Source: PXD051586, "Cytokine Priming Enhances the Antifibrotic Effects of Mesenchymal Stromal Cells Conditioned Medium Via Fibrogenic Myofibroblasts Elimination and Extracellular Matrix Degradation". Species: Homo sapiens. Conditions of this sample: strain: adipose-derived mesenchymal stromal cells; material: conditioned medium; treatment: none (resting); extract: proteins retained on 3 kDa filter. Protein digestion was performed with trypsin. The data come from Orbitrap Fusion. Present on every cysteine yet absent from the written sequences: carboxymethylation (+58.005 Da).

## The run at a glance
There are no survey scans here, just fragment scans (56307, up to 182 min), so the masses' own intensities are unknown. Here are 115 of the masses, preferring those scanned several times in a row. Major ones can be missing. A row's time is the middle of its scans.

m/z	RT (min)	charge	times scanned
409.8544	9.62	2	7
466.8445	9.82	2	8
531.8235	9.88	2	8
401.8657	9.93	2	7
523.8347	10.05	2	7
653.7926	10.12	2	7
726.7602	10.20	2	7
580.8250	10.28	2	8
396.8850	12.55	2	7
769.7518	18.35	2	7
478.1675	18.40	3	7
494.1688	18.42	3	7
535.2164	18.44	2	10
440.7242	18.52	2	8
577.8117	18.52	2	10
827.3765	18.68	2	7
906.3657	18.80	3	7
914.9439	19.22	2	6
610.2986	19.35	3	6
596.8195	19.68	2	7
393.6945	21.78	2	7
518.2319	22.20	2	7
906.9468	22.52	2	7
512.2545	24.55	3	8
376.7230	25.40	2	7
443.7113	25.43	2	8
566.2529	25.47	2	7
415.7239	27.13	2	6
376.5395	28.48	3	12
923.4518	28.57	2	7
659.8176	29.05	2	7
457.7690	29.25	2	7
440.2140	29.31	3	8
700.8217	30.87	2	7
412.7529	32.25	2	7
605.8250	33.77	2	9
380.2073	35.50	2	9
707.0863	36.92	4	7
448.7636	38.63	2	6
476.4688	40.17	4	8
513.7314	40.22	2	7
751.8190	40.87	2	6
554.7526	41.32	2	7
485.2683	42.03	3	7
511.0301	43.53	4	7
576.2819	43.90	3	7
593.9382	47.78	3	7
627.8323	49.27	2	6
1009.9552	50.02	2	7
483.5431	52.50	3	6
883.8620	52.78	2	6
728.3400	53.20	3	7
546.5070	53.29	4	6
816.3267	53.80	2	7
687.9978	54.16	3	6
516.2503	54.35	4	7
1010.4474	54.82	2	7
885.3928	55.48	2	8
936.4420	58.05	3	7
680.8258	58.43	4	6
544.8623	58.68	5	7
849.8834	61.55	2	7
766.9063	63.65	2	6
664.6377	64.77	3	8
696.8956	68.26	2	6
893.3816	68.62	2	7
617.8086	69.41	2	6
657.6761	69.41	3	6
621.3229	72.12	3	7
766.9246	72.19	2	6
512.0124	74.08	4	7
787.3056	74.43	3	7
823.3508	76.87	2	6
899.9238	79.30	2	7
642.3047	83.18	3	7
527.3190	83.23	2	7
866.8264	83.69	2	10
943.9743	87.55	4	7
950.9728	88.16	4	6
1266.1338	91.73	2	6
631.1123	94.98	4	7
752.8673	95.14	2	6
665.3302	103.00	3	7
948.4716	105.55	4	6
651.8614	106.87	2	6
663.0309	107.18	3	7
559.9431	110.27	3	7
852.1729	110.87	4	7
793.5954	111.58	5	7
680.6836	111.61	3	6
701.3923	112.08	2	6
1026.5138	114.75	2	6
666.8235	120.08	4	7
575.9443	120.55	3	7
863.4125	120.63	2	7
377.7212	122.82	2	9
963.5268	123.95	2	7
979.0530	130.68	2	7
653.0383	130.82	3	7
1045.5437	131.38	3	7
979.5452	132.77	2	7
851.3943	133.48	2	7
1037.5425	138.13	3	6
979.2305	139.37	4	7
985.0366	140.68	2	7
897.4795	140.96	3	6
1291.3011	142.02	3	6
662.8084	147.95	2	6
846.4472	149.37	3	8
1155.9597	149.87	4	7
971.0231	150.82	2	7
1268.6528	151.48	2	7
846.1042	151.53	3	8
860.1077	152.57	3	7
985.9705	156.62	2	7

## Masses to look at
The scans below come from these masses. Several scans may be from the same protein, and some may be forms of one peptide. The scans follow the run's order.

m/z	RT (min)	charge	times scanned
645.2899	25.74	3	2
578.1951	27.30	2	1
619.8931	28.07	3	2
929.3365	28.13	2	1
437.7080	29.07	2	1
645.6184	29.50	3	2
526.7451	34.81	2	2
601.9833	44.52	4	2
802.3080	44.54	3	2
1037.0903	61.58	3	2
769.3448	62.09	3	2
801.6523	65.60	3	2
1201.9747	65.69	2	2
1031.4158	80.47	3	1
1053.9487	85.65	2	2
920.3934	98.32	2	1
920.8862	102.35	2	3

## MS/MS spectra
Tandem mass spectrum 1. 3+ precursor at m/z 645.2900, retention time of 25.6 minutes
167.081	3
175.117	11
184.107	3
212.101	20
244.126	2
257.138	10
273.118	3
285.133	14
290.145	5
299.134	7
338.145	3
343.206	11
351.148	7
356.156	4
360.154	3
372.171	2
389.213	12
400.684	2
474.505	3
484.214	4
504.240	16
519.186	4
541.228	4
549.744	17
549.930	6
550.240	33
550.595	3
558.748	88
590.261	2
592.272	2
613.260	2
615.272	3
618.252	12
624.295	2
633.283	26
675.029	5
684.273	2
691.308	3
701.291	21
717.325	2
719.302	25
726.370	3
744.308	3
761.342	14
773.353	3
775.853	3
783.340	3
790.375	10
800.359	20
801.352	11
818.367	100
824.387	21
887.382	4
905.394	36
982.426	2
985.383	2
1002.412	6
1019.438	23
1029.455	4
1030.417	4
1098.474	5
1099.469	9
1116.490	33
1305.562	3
Annotation: y1 175.117; y2 290.145; y3 389.213; y4 504.240; y5 633.283; y6 761.342; y8 905.394; y9 1019.438; b2 244.126; b4 519.186; b5 618.252; b6 719.302; b6^2 360.154; b7 818.367; b9 1029.455; b10 1116.490; b10^2 558.748; y2-17 273.118; y5-18 615.272; y6-17 744.308; y6-18^2 372.171; y8-18 887.382; y9-17 1002.412; b6-18 701.291; b6-18^2 351.148; b7-18 800.359; b7-17 801.352; b7-18^2 400.684; b10-18 1098.474; b10-17 1099.469; b10-18^2 549.744; b10-17^2 550.240; a5 590.261; a6 691.308; a7 790.375; internal PN-28 184.107; internal PN 212.101; internal PNS 299.134; internal PNSG 356.156; internal PNSGQ 484.214; internal PNSGQE 613.260
Top hit: KDNCVTVPNSGQEDVDR
ID confidence: 99%
Protein: Cartilage oligomeric matrix protein (COMP, P49747)

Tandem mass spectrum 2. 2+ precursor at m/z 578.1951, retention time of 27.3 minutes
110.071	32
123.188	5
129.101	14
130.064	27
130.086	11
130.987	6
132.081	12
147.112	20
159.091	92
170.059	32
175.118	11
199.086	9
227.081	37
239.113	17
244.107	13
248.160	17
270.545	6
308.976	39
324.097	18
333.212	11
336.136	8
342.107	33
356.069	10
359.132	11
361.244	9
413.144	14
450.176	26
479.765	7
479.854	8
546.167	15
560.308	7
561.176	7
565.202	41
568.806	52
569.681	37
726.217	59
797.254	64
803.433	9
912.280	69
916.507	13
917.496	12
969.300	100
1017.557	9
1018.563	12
Annotation: y1 175.118; y2 336.136; y3 450.176; y4 565.202; y5 726.217; y6 797.254; y7 912.280; y8 969.300; b2 244.107; b3 359.132; precursor-17^2 569.681; imm(W) 159.091
Top hit: WGDACDNCR
ID confidence: 99%
Protein: Cartilage oligomeric matrix protein (COMP, P49747)

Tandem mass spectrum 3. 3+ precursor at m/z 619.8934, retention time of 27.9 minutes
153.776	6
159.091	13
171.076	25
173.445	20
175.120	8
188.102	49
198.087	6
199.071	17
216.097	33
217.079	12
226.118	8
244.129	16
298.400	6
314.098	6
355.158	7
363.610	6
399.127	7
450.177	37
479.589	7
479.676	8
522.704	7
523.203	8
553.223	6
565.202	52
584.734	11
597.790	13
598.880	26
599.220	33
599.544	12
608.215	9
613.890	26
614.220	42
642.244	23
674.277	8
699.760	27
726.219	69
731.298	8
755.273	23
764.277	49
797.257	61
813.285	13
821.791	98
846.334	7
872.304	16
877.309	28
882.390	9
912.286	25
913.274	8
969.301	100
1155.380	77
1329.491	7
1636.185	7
Against scan 2, this peptide measures about 702.28 Da heavier. Recurring here: scan 2's y1, y3, y4, y5, y6, y7 and y8.
Annotation: y1 175.120; y3 450.177; y4 565.202; y5 726.219; y5^2 363.610; y6 797.257; y6^2 399.127; y7 912.286; y8 969.301; y9 1155.380; y10^2 642.244; y11^2 699.760; y12^2 764.277; y13^2 821.791; y14^2 872.304; b2 216.097; y3-17^2 217.079; y12-18^2 755.273; y13-17^2 813.285; b2-18 198.087; b2-17 199.071; b3-17 314.098; b9-17^2 522.704; a2 188.102; precursor-18^3 613.890; precursor-17^3 614.220; internal DK 244.129; imm(W) 159.091; b9-17^2 iso1 523.203
Top hit: NTDEDKWGDACDNCR
ID confidence: 99%
Protein: Cartilage oligomeric matrix protein (COMP, P49747)

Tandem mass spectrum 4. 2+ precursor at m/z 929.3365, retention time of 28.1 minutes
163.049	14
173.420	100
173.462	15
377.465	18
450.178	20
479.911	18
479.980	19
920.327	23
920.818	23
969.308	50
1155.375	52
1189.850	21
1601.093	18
The same neutral mass as scan 3, at another charge and at about the same time. Recurring here: scan 3's y3, y8 and y9.
Annotation: y3 450.178; y8 969.308; y9 1155.375; precursor-18^2 920.327; precursor-17^2 920.818
Top hit: NTDEDKWGDACDNCR
ID confidence: 60%
Protein: Cartilage oligomeric matrix protein (COMP, P49747), if the peptide is right

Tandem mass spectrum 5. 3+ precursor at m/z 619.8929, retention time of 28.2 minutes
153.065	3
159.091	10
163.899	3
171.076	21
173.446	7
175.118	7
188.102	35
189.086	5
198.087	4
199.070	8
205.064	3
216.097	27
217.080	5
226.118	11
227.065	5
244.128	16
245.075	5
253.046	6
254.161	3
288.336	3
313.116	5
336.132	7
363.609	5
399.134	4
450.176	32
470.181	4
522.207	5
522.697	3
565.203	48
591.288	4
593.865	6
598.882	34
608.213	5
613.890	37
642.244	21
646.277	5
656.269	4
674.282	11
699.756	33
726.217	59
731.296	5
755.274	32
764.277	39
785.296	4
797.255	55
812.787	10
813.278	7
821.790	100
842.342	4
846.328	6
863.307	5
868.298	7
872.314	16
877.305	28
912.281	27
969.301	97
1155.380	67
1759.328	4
Same precursor as scan 3 and at about the same time. Recurring here: scan 3's y7, y8, y9, y10^2, y11^2, y12^2, y13^2 and y14^2.
Annotation: y1 175.118; y2 336.132; y3 450.176; y4 565.203; y5 726.217; y5^2 363.609; y6 797.255; y6^2 399.134; y7 912.281; y8 969.301; y9 1155.380; y10^2 642.244; y11^2 699.756; y12^2 764.277; y13^2 821.790; y14^2 872.314; b2 216.097; y3-17^2 217.080; y12-18^2 755.274; y13-18^2 812.787; y13-17^2 813.278; y14-18^2 863.307; b2-18 198.087; b2-17 199.070; b3-18 313.116; b9-18^2 522.207; b9-17^2 522.697; a2 188.102; precursor-18^3 613.890; internal DE-18 227.065; internal DK 244.128; internal DE 245.075; imm(W) 159.091
Top hit: NTDEDKWGDACDNCR
ID confidence: 99%
Protein: Cartilage oligomeric matrix protein (COMP, P49747)

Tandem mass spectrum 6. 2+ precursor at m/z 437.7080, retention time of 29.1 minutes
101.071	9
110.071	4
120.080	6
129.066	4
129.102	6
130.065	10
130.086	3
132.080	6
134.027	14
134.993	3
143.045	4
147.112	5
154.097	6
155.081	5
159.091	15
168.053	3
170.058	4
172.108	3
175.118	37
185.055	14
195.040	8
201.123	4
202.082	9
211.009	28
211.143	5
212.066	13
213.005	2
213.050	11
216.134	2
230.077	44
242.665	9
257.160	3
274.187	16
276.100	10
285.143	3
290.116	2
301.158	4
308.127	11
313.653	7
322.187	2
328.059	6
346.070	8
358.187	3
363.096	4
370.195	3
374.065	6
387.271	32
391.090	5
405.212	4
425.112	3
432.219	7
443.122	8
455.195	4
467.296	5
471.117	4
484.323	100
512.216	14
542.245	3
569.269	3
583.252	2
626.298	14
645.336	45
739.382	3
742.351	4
Annotation: y1 175.118; y2 274.187; y3 387.271; y4 484.323; y4^2 242.665; y5 645.336; b2 230.077; b3 391.090; y2-17 257.160; y4-17 467.296; y6-17 742.351; b2-18 212.066; b2-17 213.050; b3-17 374.065; b4-17 471.117; a2 202.082; a3 363.096; internal PL 211.143
Top hit: DNCPLVR
ID confidence: 98%
Protein: Cartilage oligomeric matrix protein (COMP, P49747)

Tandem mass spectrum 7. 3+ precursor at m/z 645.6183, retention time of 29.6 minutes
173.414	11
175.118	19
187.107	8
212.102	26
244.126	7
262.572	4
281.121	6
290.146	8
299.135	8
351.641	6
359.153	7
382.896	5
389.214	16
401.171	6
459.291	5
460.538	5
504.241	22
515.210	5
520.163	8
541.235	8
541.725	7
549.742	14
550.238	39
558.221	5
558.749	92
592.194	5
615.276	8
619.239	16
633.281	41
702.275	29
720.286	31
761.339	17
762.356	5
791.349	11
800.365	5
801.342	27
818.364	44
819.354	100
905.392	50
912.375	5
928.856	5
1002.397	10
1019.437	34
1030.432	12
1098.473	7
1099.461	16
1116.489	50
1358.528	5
Compared with scan 1, the neutral mass is about 0.98 Da heavier. The peaks in common include that scan's y1, y2, y3, y4, y5, y6, y8 and y9. Moved by the same mass: scan 1's b4 to 520.163, b5 to 619.239, b6 to 720.286, b7 to 819.354.
Annotation: y1 175.118; y2 290.146; y3 389.214; y4 504.241; y5 633.281; y6 761.339; y7 818.364; y8 905.392; y9 1019.437; y10 1116.489; y10^2 558.749; b2 244.126; b3 359.153; b4 520.163; b5 619.239; b6 720.286; b7 819.354; y5-18 615.276; y10-18 1098.473; y10-18^2 549.742; b6-18 702.275; b6-18^2 351.641; b7-18 801.342; b7-18^2 401.171; b10-18 1099.461; b10-18^2 550.238; internal PN 212.102; internal PNS 299.135
Top hit: KDN(deam)CVTVPNSGQEDVDR
ID confidence: 98%
Protein: Cartilage oligomeric matrix protein (COMP, P49747)

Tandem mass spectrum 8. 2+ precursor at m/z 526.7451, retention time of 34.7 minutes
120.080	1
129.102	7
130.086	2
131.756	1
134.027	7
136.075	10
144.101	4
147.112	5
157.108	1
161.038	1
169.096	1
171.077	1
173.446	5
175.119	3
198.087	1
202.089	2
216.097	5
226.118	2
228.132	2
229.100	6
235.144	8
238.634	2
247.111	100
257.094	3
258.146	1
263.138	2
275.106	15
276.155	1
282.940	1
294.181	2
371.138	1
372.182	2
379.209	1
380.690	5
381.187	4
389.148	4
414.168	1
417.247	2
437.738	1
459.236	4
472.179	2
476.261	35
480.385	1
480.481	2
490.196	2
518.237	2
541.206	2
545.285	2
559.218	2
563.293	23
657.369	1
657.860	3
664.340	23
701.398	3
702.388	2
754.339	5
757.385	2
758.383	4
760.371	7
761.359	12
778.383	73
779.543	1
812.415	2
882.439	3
Annotation: y1 175.119; y3 379.209; y4 476.261; y4^2 238.634; y5 563.293; y6 664.340; y7 778.383; b2 275.106; b3 389.148; b4 490.196; y1-18 157.108; y4-17 459.236; y5-18 545.285; y7-18 760.371; y7-17 761.359; y7-18^2 380.690; b2-18 257.094; b3-18 371.138; b5-18 559.218; a1 134.027; a2 247.111; precursor-17^2 518.237; internal NT-18 198.087; internal NT 216.097; internal IN 228.132; imm(F) 120.080
Top hit: CINTSPGFR
ID confidence: 99%
Protein: Cartilage oligomeric matrix protein (COMP, P49747)

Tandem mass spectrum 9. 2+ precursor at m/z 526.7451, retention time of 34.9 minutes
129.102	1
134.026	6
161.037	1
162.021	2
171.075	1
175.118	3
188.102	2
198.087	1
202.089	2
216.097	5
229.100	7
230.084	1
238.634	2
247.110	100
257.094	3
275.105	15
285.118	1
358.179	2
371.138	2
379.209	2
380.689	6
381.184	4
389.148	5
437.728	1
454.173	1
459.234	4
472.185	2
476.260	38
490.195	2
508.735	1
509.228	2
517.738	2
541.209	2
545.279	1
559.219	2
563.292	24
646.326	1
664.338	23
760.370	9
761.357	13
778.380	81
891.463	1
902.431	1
Same precursor as scan 8 and at about the same time. Shared peaks include scan 8's b4, y1, y3, y4, y4^2, y5, y6 and y7.
Annotation: y1 175.118; y3 379.209; y4 476.260; y4^2 238.634; y5 563.292; y6 664.338; y7 778.380; y8 891.463; b2 275.105; b3 389.148; b4 490.195; y4-17 459.234; y5-18 545.279; y6-18 646.326; y7-18 760.370; y7-17 761.357; y7-18^2 380.689; y7-17^2 381.184; y8-17^2 437.728; b2-18 257.094; b3-18 371.138; b4-18 472.185; b5-18 559.219; a1 134.026; a2 247.110; precursor-18^2 517.738; internal NT-28 188.102; internal NT-18 198.087; internal NT 216.097
Top hit: CINTSPGFR
ID confidence: 99%
Protein: Cartilage oligomeric matrix protein (COMP, P49747)

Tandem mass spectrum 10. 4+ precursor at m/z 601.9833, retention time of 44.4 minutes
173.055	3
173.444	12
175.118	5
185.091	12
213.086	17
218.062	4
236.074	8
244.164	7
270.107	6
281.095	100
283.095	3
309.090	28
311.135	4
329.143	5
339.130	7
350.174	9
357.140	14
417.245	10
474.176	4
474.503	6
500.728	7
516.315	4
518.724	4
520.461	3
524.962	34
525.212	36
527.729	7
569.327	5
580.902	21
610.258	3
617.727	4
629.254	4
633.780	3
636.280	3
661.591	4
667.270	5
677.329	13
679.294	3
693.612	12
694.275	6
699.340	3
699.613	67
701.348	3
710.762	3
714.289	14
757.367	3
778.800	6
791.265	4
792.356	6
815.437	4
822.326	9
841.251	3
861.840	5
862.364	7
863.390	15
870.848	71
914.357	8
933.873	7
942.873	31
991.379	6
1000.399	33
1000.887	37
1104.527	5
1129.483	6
Annotation: y1 175.118; y3 417.245; y4 516.315; y5 677.329; y6 792.356; y7 863.390; y8^2 500.728; y9 1129.483; y10^2 633.780; y11^2 714.289; y12^2 778.800; y13^2 822.326; y14^2 870.848; y14^3 580.902; y15^2 914.357; y16^2 942.873; y17^2 1000.399; y17^3 667.270; y18^3 699.613; y18^4 524.962; b2 309.090; y14-18^2 861.840; y16-18^2 933.873; y17-18^2 991.379; a2 281.095; internal DG 173.055; internal SP 185.091; internal PD 213.086; internal PDG 270.107; internal GSPS 329.143; internal PDGS 357.140; y18^4 iso1 525.212
Top hit: FCPDGSPSECHEHADCVLER
ID confidence: 99%
Protein: Cartilage oligomeric matrix protein (COMP, P49747)

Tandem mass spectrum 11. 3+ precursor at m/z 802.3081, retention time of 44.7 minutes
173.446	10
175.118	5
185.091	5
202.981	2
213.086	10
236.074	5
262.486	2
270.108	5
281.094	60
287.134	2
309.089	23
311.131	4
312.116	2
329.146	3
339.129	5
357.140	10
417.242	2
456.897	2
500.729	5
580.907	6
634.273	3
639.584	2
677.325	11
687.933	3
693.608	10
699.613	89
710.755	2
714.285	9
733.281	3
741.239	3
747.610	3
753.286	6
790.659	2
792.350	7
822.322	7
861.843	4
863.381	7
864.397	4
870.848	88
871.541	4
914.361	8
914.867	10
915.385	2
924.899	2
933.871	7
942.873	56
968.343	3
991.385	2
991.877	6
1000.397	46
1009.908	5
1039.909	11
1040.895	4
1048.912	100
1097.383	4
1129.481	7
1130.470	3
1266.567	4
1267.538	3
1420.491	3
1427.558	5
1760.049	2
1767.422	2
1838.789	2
The same neutral mass as scan 10, at another charge and at about the same time. The peaks in common include that scan's y9, y11^2, y13^2, y14^2, y15^2, y16^2, y17^2 and y18^3.
Annotation: y1 175.118; y3 417.242; y5 677.325; y6 792.350; y7 863.381; y8^2 500.729; y9 1129.481; y11 1427.558; y11^2 714.285; y13^2 822.322; y14^2 870.848; y15^2 914.361; y16^2 942.873; y17^2 1000.397; y18^2 1048.912; y18^3 699.613; y19^3 753.286; b2 309.089; y2-17 287.134; y14-18^2 861.843; y16-18^2 933.871; y17-18^2 991.385; y17-17^2 991.877; y18-18^2 1039.909; a2 281.094; internal SP 185.091; internal PD 213.086; internal PDG 270.108; internal GSPS 329.146; internal PDGS 357.140; y15^2 iso1 914.867
Top hit: FCPDGSPSECHEHADCVLER
ID confidence: 99%
Protein: Cartilage oligomeric matrix protein (COMP, P49747)

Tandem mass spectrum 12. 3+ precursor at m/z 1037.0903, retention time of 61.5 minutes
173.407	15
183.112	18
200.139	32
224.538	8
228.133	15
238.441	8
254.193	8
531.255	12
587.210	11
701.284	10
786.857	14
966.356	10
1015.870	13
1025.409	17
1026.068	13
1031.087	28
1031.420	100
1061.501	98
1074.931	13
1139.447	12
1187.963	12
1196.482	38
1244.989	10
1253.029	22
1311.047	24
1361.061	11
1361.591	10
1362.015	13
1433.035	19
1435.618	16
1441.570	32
Annotation: y9 1061.501; y9^2 531.255; y12 1435.618; y13^2 786.857; y18^2 1074.931; y19^2 1139.447; y20^2 1196.482; y21^2 1253.029; y23^2 1361.061; y24^2 1441.570; b2 228.133; y20-17^2 1187.963; y24-17^2 1433.035; b5-18 587.210; b6-17 701.284; b16-18^2 966.356; b17-18^2 1015.870; a2 200.139; precursor-18^3 1031.087; precursor-17^3 1031.420
Top hit: QVCTDINECETGQHNCVPNSVCINTR
ID confidence: 90%
Protein: Cartilage oligomeric matrix protein (COMP, P49747)

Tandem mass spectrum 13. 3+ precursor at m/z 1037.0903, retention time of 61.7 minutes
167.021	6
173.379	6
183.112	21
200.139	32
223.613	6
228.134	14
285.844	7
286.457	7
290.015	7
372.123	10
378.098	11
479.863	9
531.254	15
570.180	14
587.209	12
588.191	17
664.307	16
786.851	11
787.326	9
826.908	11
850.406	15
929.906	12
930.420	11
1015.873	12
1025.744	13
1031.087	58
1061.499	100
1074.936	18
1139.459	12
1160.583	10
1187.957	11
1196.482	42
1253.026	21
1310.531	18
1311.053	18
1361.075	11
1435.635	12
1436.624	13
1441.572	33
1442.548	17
The same precursor as scan 12 and at about the same time. The peaks in common include scan 12's y12, y13^2, y18^2, y19^2, y20^2, y21^2, y23^2 and y24^2.
Annotation: y5 664.307; y7 850.406; y9 1061.499; y9^2 531.254; y10 1160.583; y12 1435.635; y13^2 786.851; y16^2 929.906; y18^2 1074.936; y19^2 1139.459; y20^2 1196.482; y21^2 1253.026; y22^2 1310.531; y23^2 1361.075; y24^2 1441.572; b2 228.134; y20-17^2 1187.957; b3-17 372.123; b5-18 587.209; b5-17 588.191; b17-18^2 1015.873; a2 200.139; precursor-18^3 1031.087; internal CTD 378.098
Top hit: QVCTDINECETGQHNCVPNSVCINTR
ID confidence: 99%
Protein: Cartilage oligomeric matrix protein (COMP, P49747)

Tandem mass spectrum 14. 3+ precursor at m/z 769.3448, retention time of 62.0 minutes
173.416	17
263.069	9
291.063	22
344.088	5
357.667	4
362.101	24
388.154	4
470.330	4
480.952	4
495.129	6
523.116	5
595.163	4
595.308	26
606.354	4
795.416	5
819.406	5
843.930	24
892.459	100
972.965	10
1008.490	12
Annotation: y6 606.354; y16^2 795.416; y17^2 843.930; y18^2 892.459; y19^2 972.965; y20^2 1008.490; b2 291.063; b3 362.101; b4 523.116; b3-18 344.088; a2 263.069
Top hit: CEACPPGYSGPTHQGVGLAFAK
ID confidence: 90%
Protein: Cartilage oligomeric matrix protein (COMP, P49747)

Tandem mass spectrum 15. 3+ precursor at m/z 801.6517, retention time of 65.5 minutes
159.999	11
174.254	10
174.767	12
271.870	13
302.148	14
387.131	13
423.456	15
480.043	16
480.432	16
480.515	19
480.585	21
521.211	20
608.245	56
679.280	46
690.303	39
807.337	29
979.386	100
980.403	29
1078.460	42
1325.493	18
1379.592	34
Annotation: y4 521.211; y5 608.245; y6 679.280; y7 807.337; y9 979.386; y10 1078.460; y13 1379.592; y13^2 690.303; b12 1325.493; internal PGF 302.148; internal PCQ 387.131
Top hit: GSFQCGPCQPGFVGDQASGCQR
ID confidence: 90%
Protein: Cartilage oligomeric matrix protein (COMP, P49747)

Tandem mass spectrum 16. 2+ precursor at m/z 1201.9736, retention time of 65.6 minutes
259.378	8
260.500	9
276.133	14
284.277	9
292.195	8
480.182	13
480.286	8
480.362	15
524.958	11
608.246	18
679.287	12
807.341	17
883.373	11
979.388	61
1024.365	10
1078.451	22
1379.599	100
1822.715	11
Same neutral mass as scan 15, in a different charge state and at about the same time. Recurring here: scan 15's y5, y6, y7, y9, y10 and y13.
Annotation: y5 608.246; y6 679.287; y7 807.341; y9 979.388; y10 1078.451; y13 1379.599; y16^2 883.373; y17 1822.715; b9 1024.365; internal FQ 276.133
Top hit: GSFQCGPCQPGFVGDQASGCQR
ID confidence: 90%
Protein: Cartilage oligomeric matrix protein (COMP, P49747)

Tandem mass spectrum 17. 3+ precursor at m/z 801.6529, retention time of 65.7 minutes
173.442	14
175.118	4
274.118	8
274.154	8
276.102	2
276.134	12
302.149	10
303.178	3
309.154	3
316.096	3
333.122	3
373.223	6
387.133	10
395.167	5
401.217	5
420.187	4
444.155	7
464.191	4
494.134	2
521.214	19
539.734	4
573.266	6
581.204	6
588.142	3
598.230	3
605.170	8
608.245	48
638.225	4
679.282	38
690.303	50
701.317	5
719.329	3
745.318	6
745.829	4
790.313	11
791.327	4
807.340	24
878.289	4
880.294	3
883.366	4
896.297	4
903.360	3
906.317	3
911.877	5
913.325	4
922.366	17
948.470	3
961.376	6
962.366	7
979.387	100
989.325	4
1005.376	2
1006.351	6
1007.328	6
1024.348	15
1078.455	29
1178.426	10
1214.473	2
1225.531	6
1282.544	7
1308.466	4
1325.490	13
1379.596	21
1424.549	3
Same precursor as scan 15 and at about the same time. Shared peaks include that scan's y4, y5, y6, y7, y9, y10, y13 and y13^2.
Annotation: y1 175.118; y2 303.178; y3 464.191; y4 521.214; y5 608.245; y6 679.282; y7 807.340; y8 922.366; y9 979.387; y10 1078.455; y10^2 539.734; y11 1225.531; y12 1282.544; y13 1379.596; y13^2 690.303; y16^2 883.366; y17^2 911.877; b4 420.187; b5 581.204; b6 638.225; b8 896.297; b9 1024.348; b11 1178.426; b12 1325.490; b13 1424.549; y7-17 790.313; y7-18^2 395.167; y9-18 961.376; y9-17 962.366; y17-17^2 903.360; b3-18 274.118; b8-18 878.289; b9-17 1007.328; b12-17 1308.466; internal FQ 276.134; internal PGF 302.149; internal CGP 316.096; internal PCQ 387.133; internal PGFV 401.217; internal QCGP 444.155; internal PGFVGD 573.266
Top hit: GSFQCGPCQPGFVGDQASGCQR
ID confidence: 99%
Protein: Cartilage oligomeric matrix protein (COMP, P49747)

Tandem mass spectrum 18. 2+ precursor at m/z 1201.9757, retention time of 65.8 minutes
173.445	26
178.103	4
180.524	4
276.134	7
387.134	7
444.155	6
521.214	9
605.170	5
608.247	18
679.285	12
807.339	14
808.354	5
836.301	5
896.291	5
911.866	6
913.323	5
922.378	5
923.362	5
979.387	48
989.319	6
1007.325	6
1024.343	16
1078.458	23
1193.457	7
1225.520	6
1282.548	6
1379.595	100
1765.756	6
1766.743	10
Same neutral mass as scan 17, at another charge and at about the same time. Recurring here: scan 17's y7, y8, y9, y10, y11, y12, y13 and y17^2.
Annotation: y4 521.214; y5 608.247; y6 679.285; y7 807.339; y8 922.378; y9 979.387; y10 1078.458; y11 1225.520; y12 1282.548; y13 1379.595; y16 1765.756; y17^2 911.866; b8 896.291; b9 1024.343; b9-17 1007.325; precursor-17^2 1193.457; internal FQ 276.134; internal PCQ 387.134; internal QCGP 444.155
Top hit: GSFQCGPCQPGFVGDQASGCQR
ID confidence: 99%
Protein: Cartilage oligomeric matrix protein (COMP, P49747)

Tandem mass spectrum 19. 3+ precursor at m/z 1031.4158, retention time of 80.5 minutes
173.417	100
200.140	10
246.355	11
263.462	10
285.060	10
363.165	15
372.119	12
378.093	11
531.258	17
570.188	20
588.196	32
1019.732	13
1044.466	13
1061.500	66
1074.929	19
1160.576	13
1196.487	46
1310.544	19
Compared with scan 12, the neutral mass is about 17.02 Da lighter. The peaks in common include that scan's y9, y9^2, y18^2 and y20^2.
Annotation: y9 1061.500; y9^2 531.258; y10 1160.576; y18^2 1074.929; y20^2 1196.487; y22^2 1310.544; b3 372.119; b5 588.196; y9-17 1044.466; b5-18 570.188
Top hit: (pyro)-QVCTDINECETGQHNCVPNSVCINTR
ID confidence: 90%
Protein: Cartilage oligomeric matrix protein (COMP, P49747)

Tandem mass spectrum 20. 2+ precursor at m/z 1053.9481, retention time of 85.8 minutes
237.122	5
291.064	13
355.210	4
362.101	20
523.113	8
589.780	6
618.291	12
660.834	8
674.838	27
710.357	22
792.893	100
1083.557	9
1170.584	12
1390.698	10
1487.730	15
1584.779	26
Against scan 14, this peptide measures about 199.13 Da lighter. Recurring here: scan 14's b2, b3 and b4. Moved by the same mass, divided by the ion's charge: scan 14's y18^2 to 792.893 (y16^2 here).
Annotation: y2 237.122; y11 1083.557; y12 1170.584; y15 1487.730; y16 1584.779; y16^2 792.893; b2 291.064; b3 362.101; b4 523.113
Top hit: CEACPPGYSGPTHQGVGLAF
ID confidence: 90%
Protein: Cartilage oligomeric matrix protein (COMP, P49747)

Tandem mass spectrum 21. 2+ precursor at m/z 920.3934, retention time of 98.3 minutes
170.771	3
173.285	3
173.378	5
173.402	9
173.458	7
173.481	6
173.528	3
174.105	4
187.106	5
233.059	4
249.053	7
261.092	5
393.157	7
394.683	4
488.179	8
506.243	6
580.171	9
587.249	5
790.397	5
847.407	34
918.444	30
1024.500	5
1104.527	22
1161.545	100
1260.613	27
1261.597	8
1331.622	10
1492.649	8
Annotation: y3 393.157; y4 506.243; y7 790.397; y8 847.407; y9 918.444; y10 1104.527; y11 1161.545; y12 1260.613; y14 1492.649; b2 249.053; b5 580.171; internal CA 233.059; internal CV 261.092
Top hit: SCVCAVGWAGNGILCGR
ID confidence: 99%
Protein: Cartilage oligomeric matrix protein (COMP, P49747)

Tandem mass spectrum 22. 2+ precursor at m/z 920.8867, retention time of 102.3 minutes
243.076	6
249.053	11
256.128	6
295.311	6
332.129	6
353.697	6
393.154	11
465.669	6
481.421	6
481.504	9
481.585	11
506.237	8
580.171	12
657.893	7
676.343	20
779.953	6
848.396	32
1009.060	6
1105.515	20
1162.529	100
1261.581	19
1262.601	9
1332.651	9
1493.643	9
Compared with scan 21, this peptide measures about 0.99 Da heavier. Shared peaks include scan 21's b2, b5, y3 and y4. Shifted by that mass: that scan's y8 to 848.396, y10 to 1105.515, y11 to 1162.529, y12 to 1261.581, y14 to 1493.643.
Annotation: y3 393.154; y4 506.237; y6 676.343; y8 848.396; y10 1105.515; y11 1162.529; y12 1261.581; y13 1332.651; y14 1493.643; b2 249.053; b5 580.171; internal VCA 332.129
Top hit: SCVCAVGWAGN(deam)GILCGR
ID confidence: 98%
Protein: Cartilage oligomeric matrix protein (COMP, P49747)

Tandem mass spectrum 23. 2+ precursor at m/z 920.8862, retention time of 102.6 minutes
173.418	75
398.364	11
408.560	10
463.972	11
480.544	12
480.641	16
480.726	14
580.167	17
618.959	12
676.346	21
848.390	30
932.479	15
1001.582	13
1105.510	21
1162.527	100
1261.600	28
The same precursor as scan 22 and at about the same time. Recurring here: that scan's b5, y6, y8, y10, y11 and y12.
Annotation: y6 676.346; y8 848.390; y10 1105.510; y11 1162.527; y12 1261.600; b5 580.167
Top hit: SCVCAVGWAGN(deam)GILCGR
ID confidence: 90%
Protein: Cartilage oligomeric matrix protein (COMP, P49747)

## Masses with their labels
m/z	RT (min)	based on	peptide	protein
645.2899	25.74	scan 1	KDNCVTVPNSGQEDVDR	COMP
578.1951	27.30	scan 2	WGDACDNCR	COMP
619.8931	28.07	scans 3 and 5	NTDEDKWGDACDNCR	COMP
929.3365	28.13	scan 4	NTDEDKWGDACDNCR (uncertain)	COMP, if the peptide is right
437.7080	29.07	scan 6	DNCPLVR	COMP
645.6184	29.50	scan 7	KDN(deam)CVTVPNSGQEDVDR	COMP
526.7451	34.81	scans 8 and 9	CINTSPGFR	COMP
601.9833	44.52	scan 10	FCPDGSPSECHEHADCVLER	COMP
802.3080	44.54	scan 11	FCPDGSPSECHEHADCVLER	COMP
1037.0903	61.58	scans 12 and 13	QVCTDINECETGQHNCVPNSVCINTR	COMP
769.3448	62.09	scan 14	CEACPPGYSGPTHQGVGLAFAK	COMP
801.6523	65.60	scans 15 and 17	GSFQCGPCQPGFVGDQASGCQR	COMP
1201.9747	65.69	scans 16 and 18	GSFQCGPCQPGFVGDQASGCQR	COMP
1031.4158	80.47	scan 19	(pyro)-QVCTDINECETGQHNCVPNSVCINTR	COMP
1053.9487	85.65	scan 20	CEACPPGYSGPTHQGVGLAF	COMP
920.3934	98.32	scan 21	SCVCAVGWAGNGILCGR	COMP
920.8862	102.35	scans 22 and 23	SCVCAVGWAGN(deam)GILCGR	COMP

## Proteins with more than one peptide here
- Scans 1, 2, 3, 5, 6, 7, 8, 9, 10, 11, 12, 13, 14, 15, 16, 17, 18, 19, 20, 21, 22 and 23: 11 peptides of Cartilage oligomeric matrix protein (COMP, P49747). These scans cover residues 142-172, 176-223, 228-247, 252-268, 289-305, 326-332 and 338-352 of its 757 residues. Scan 4 may belong here too.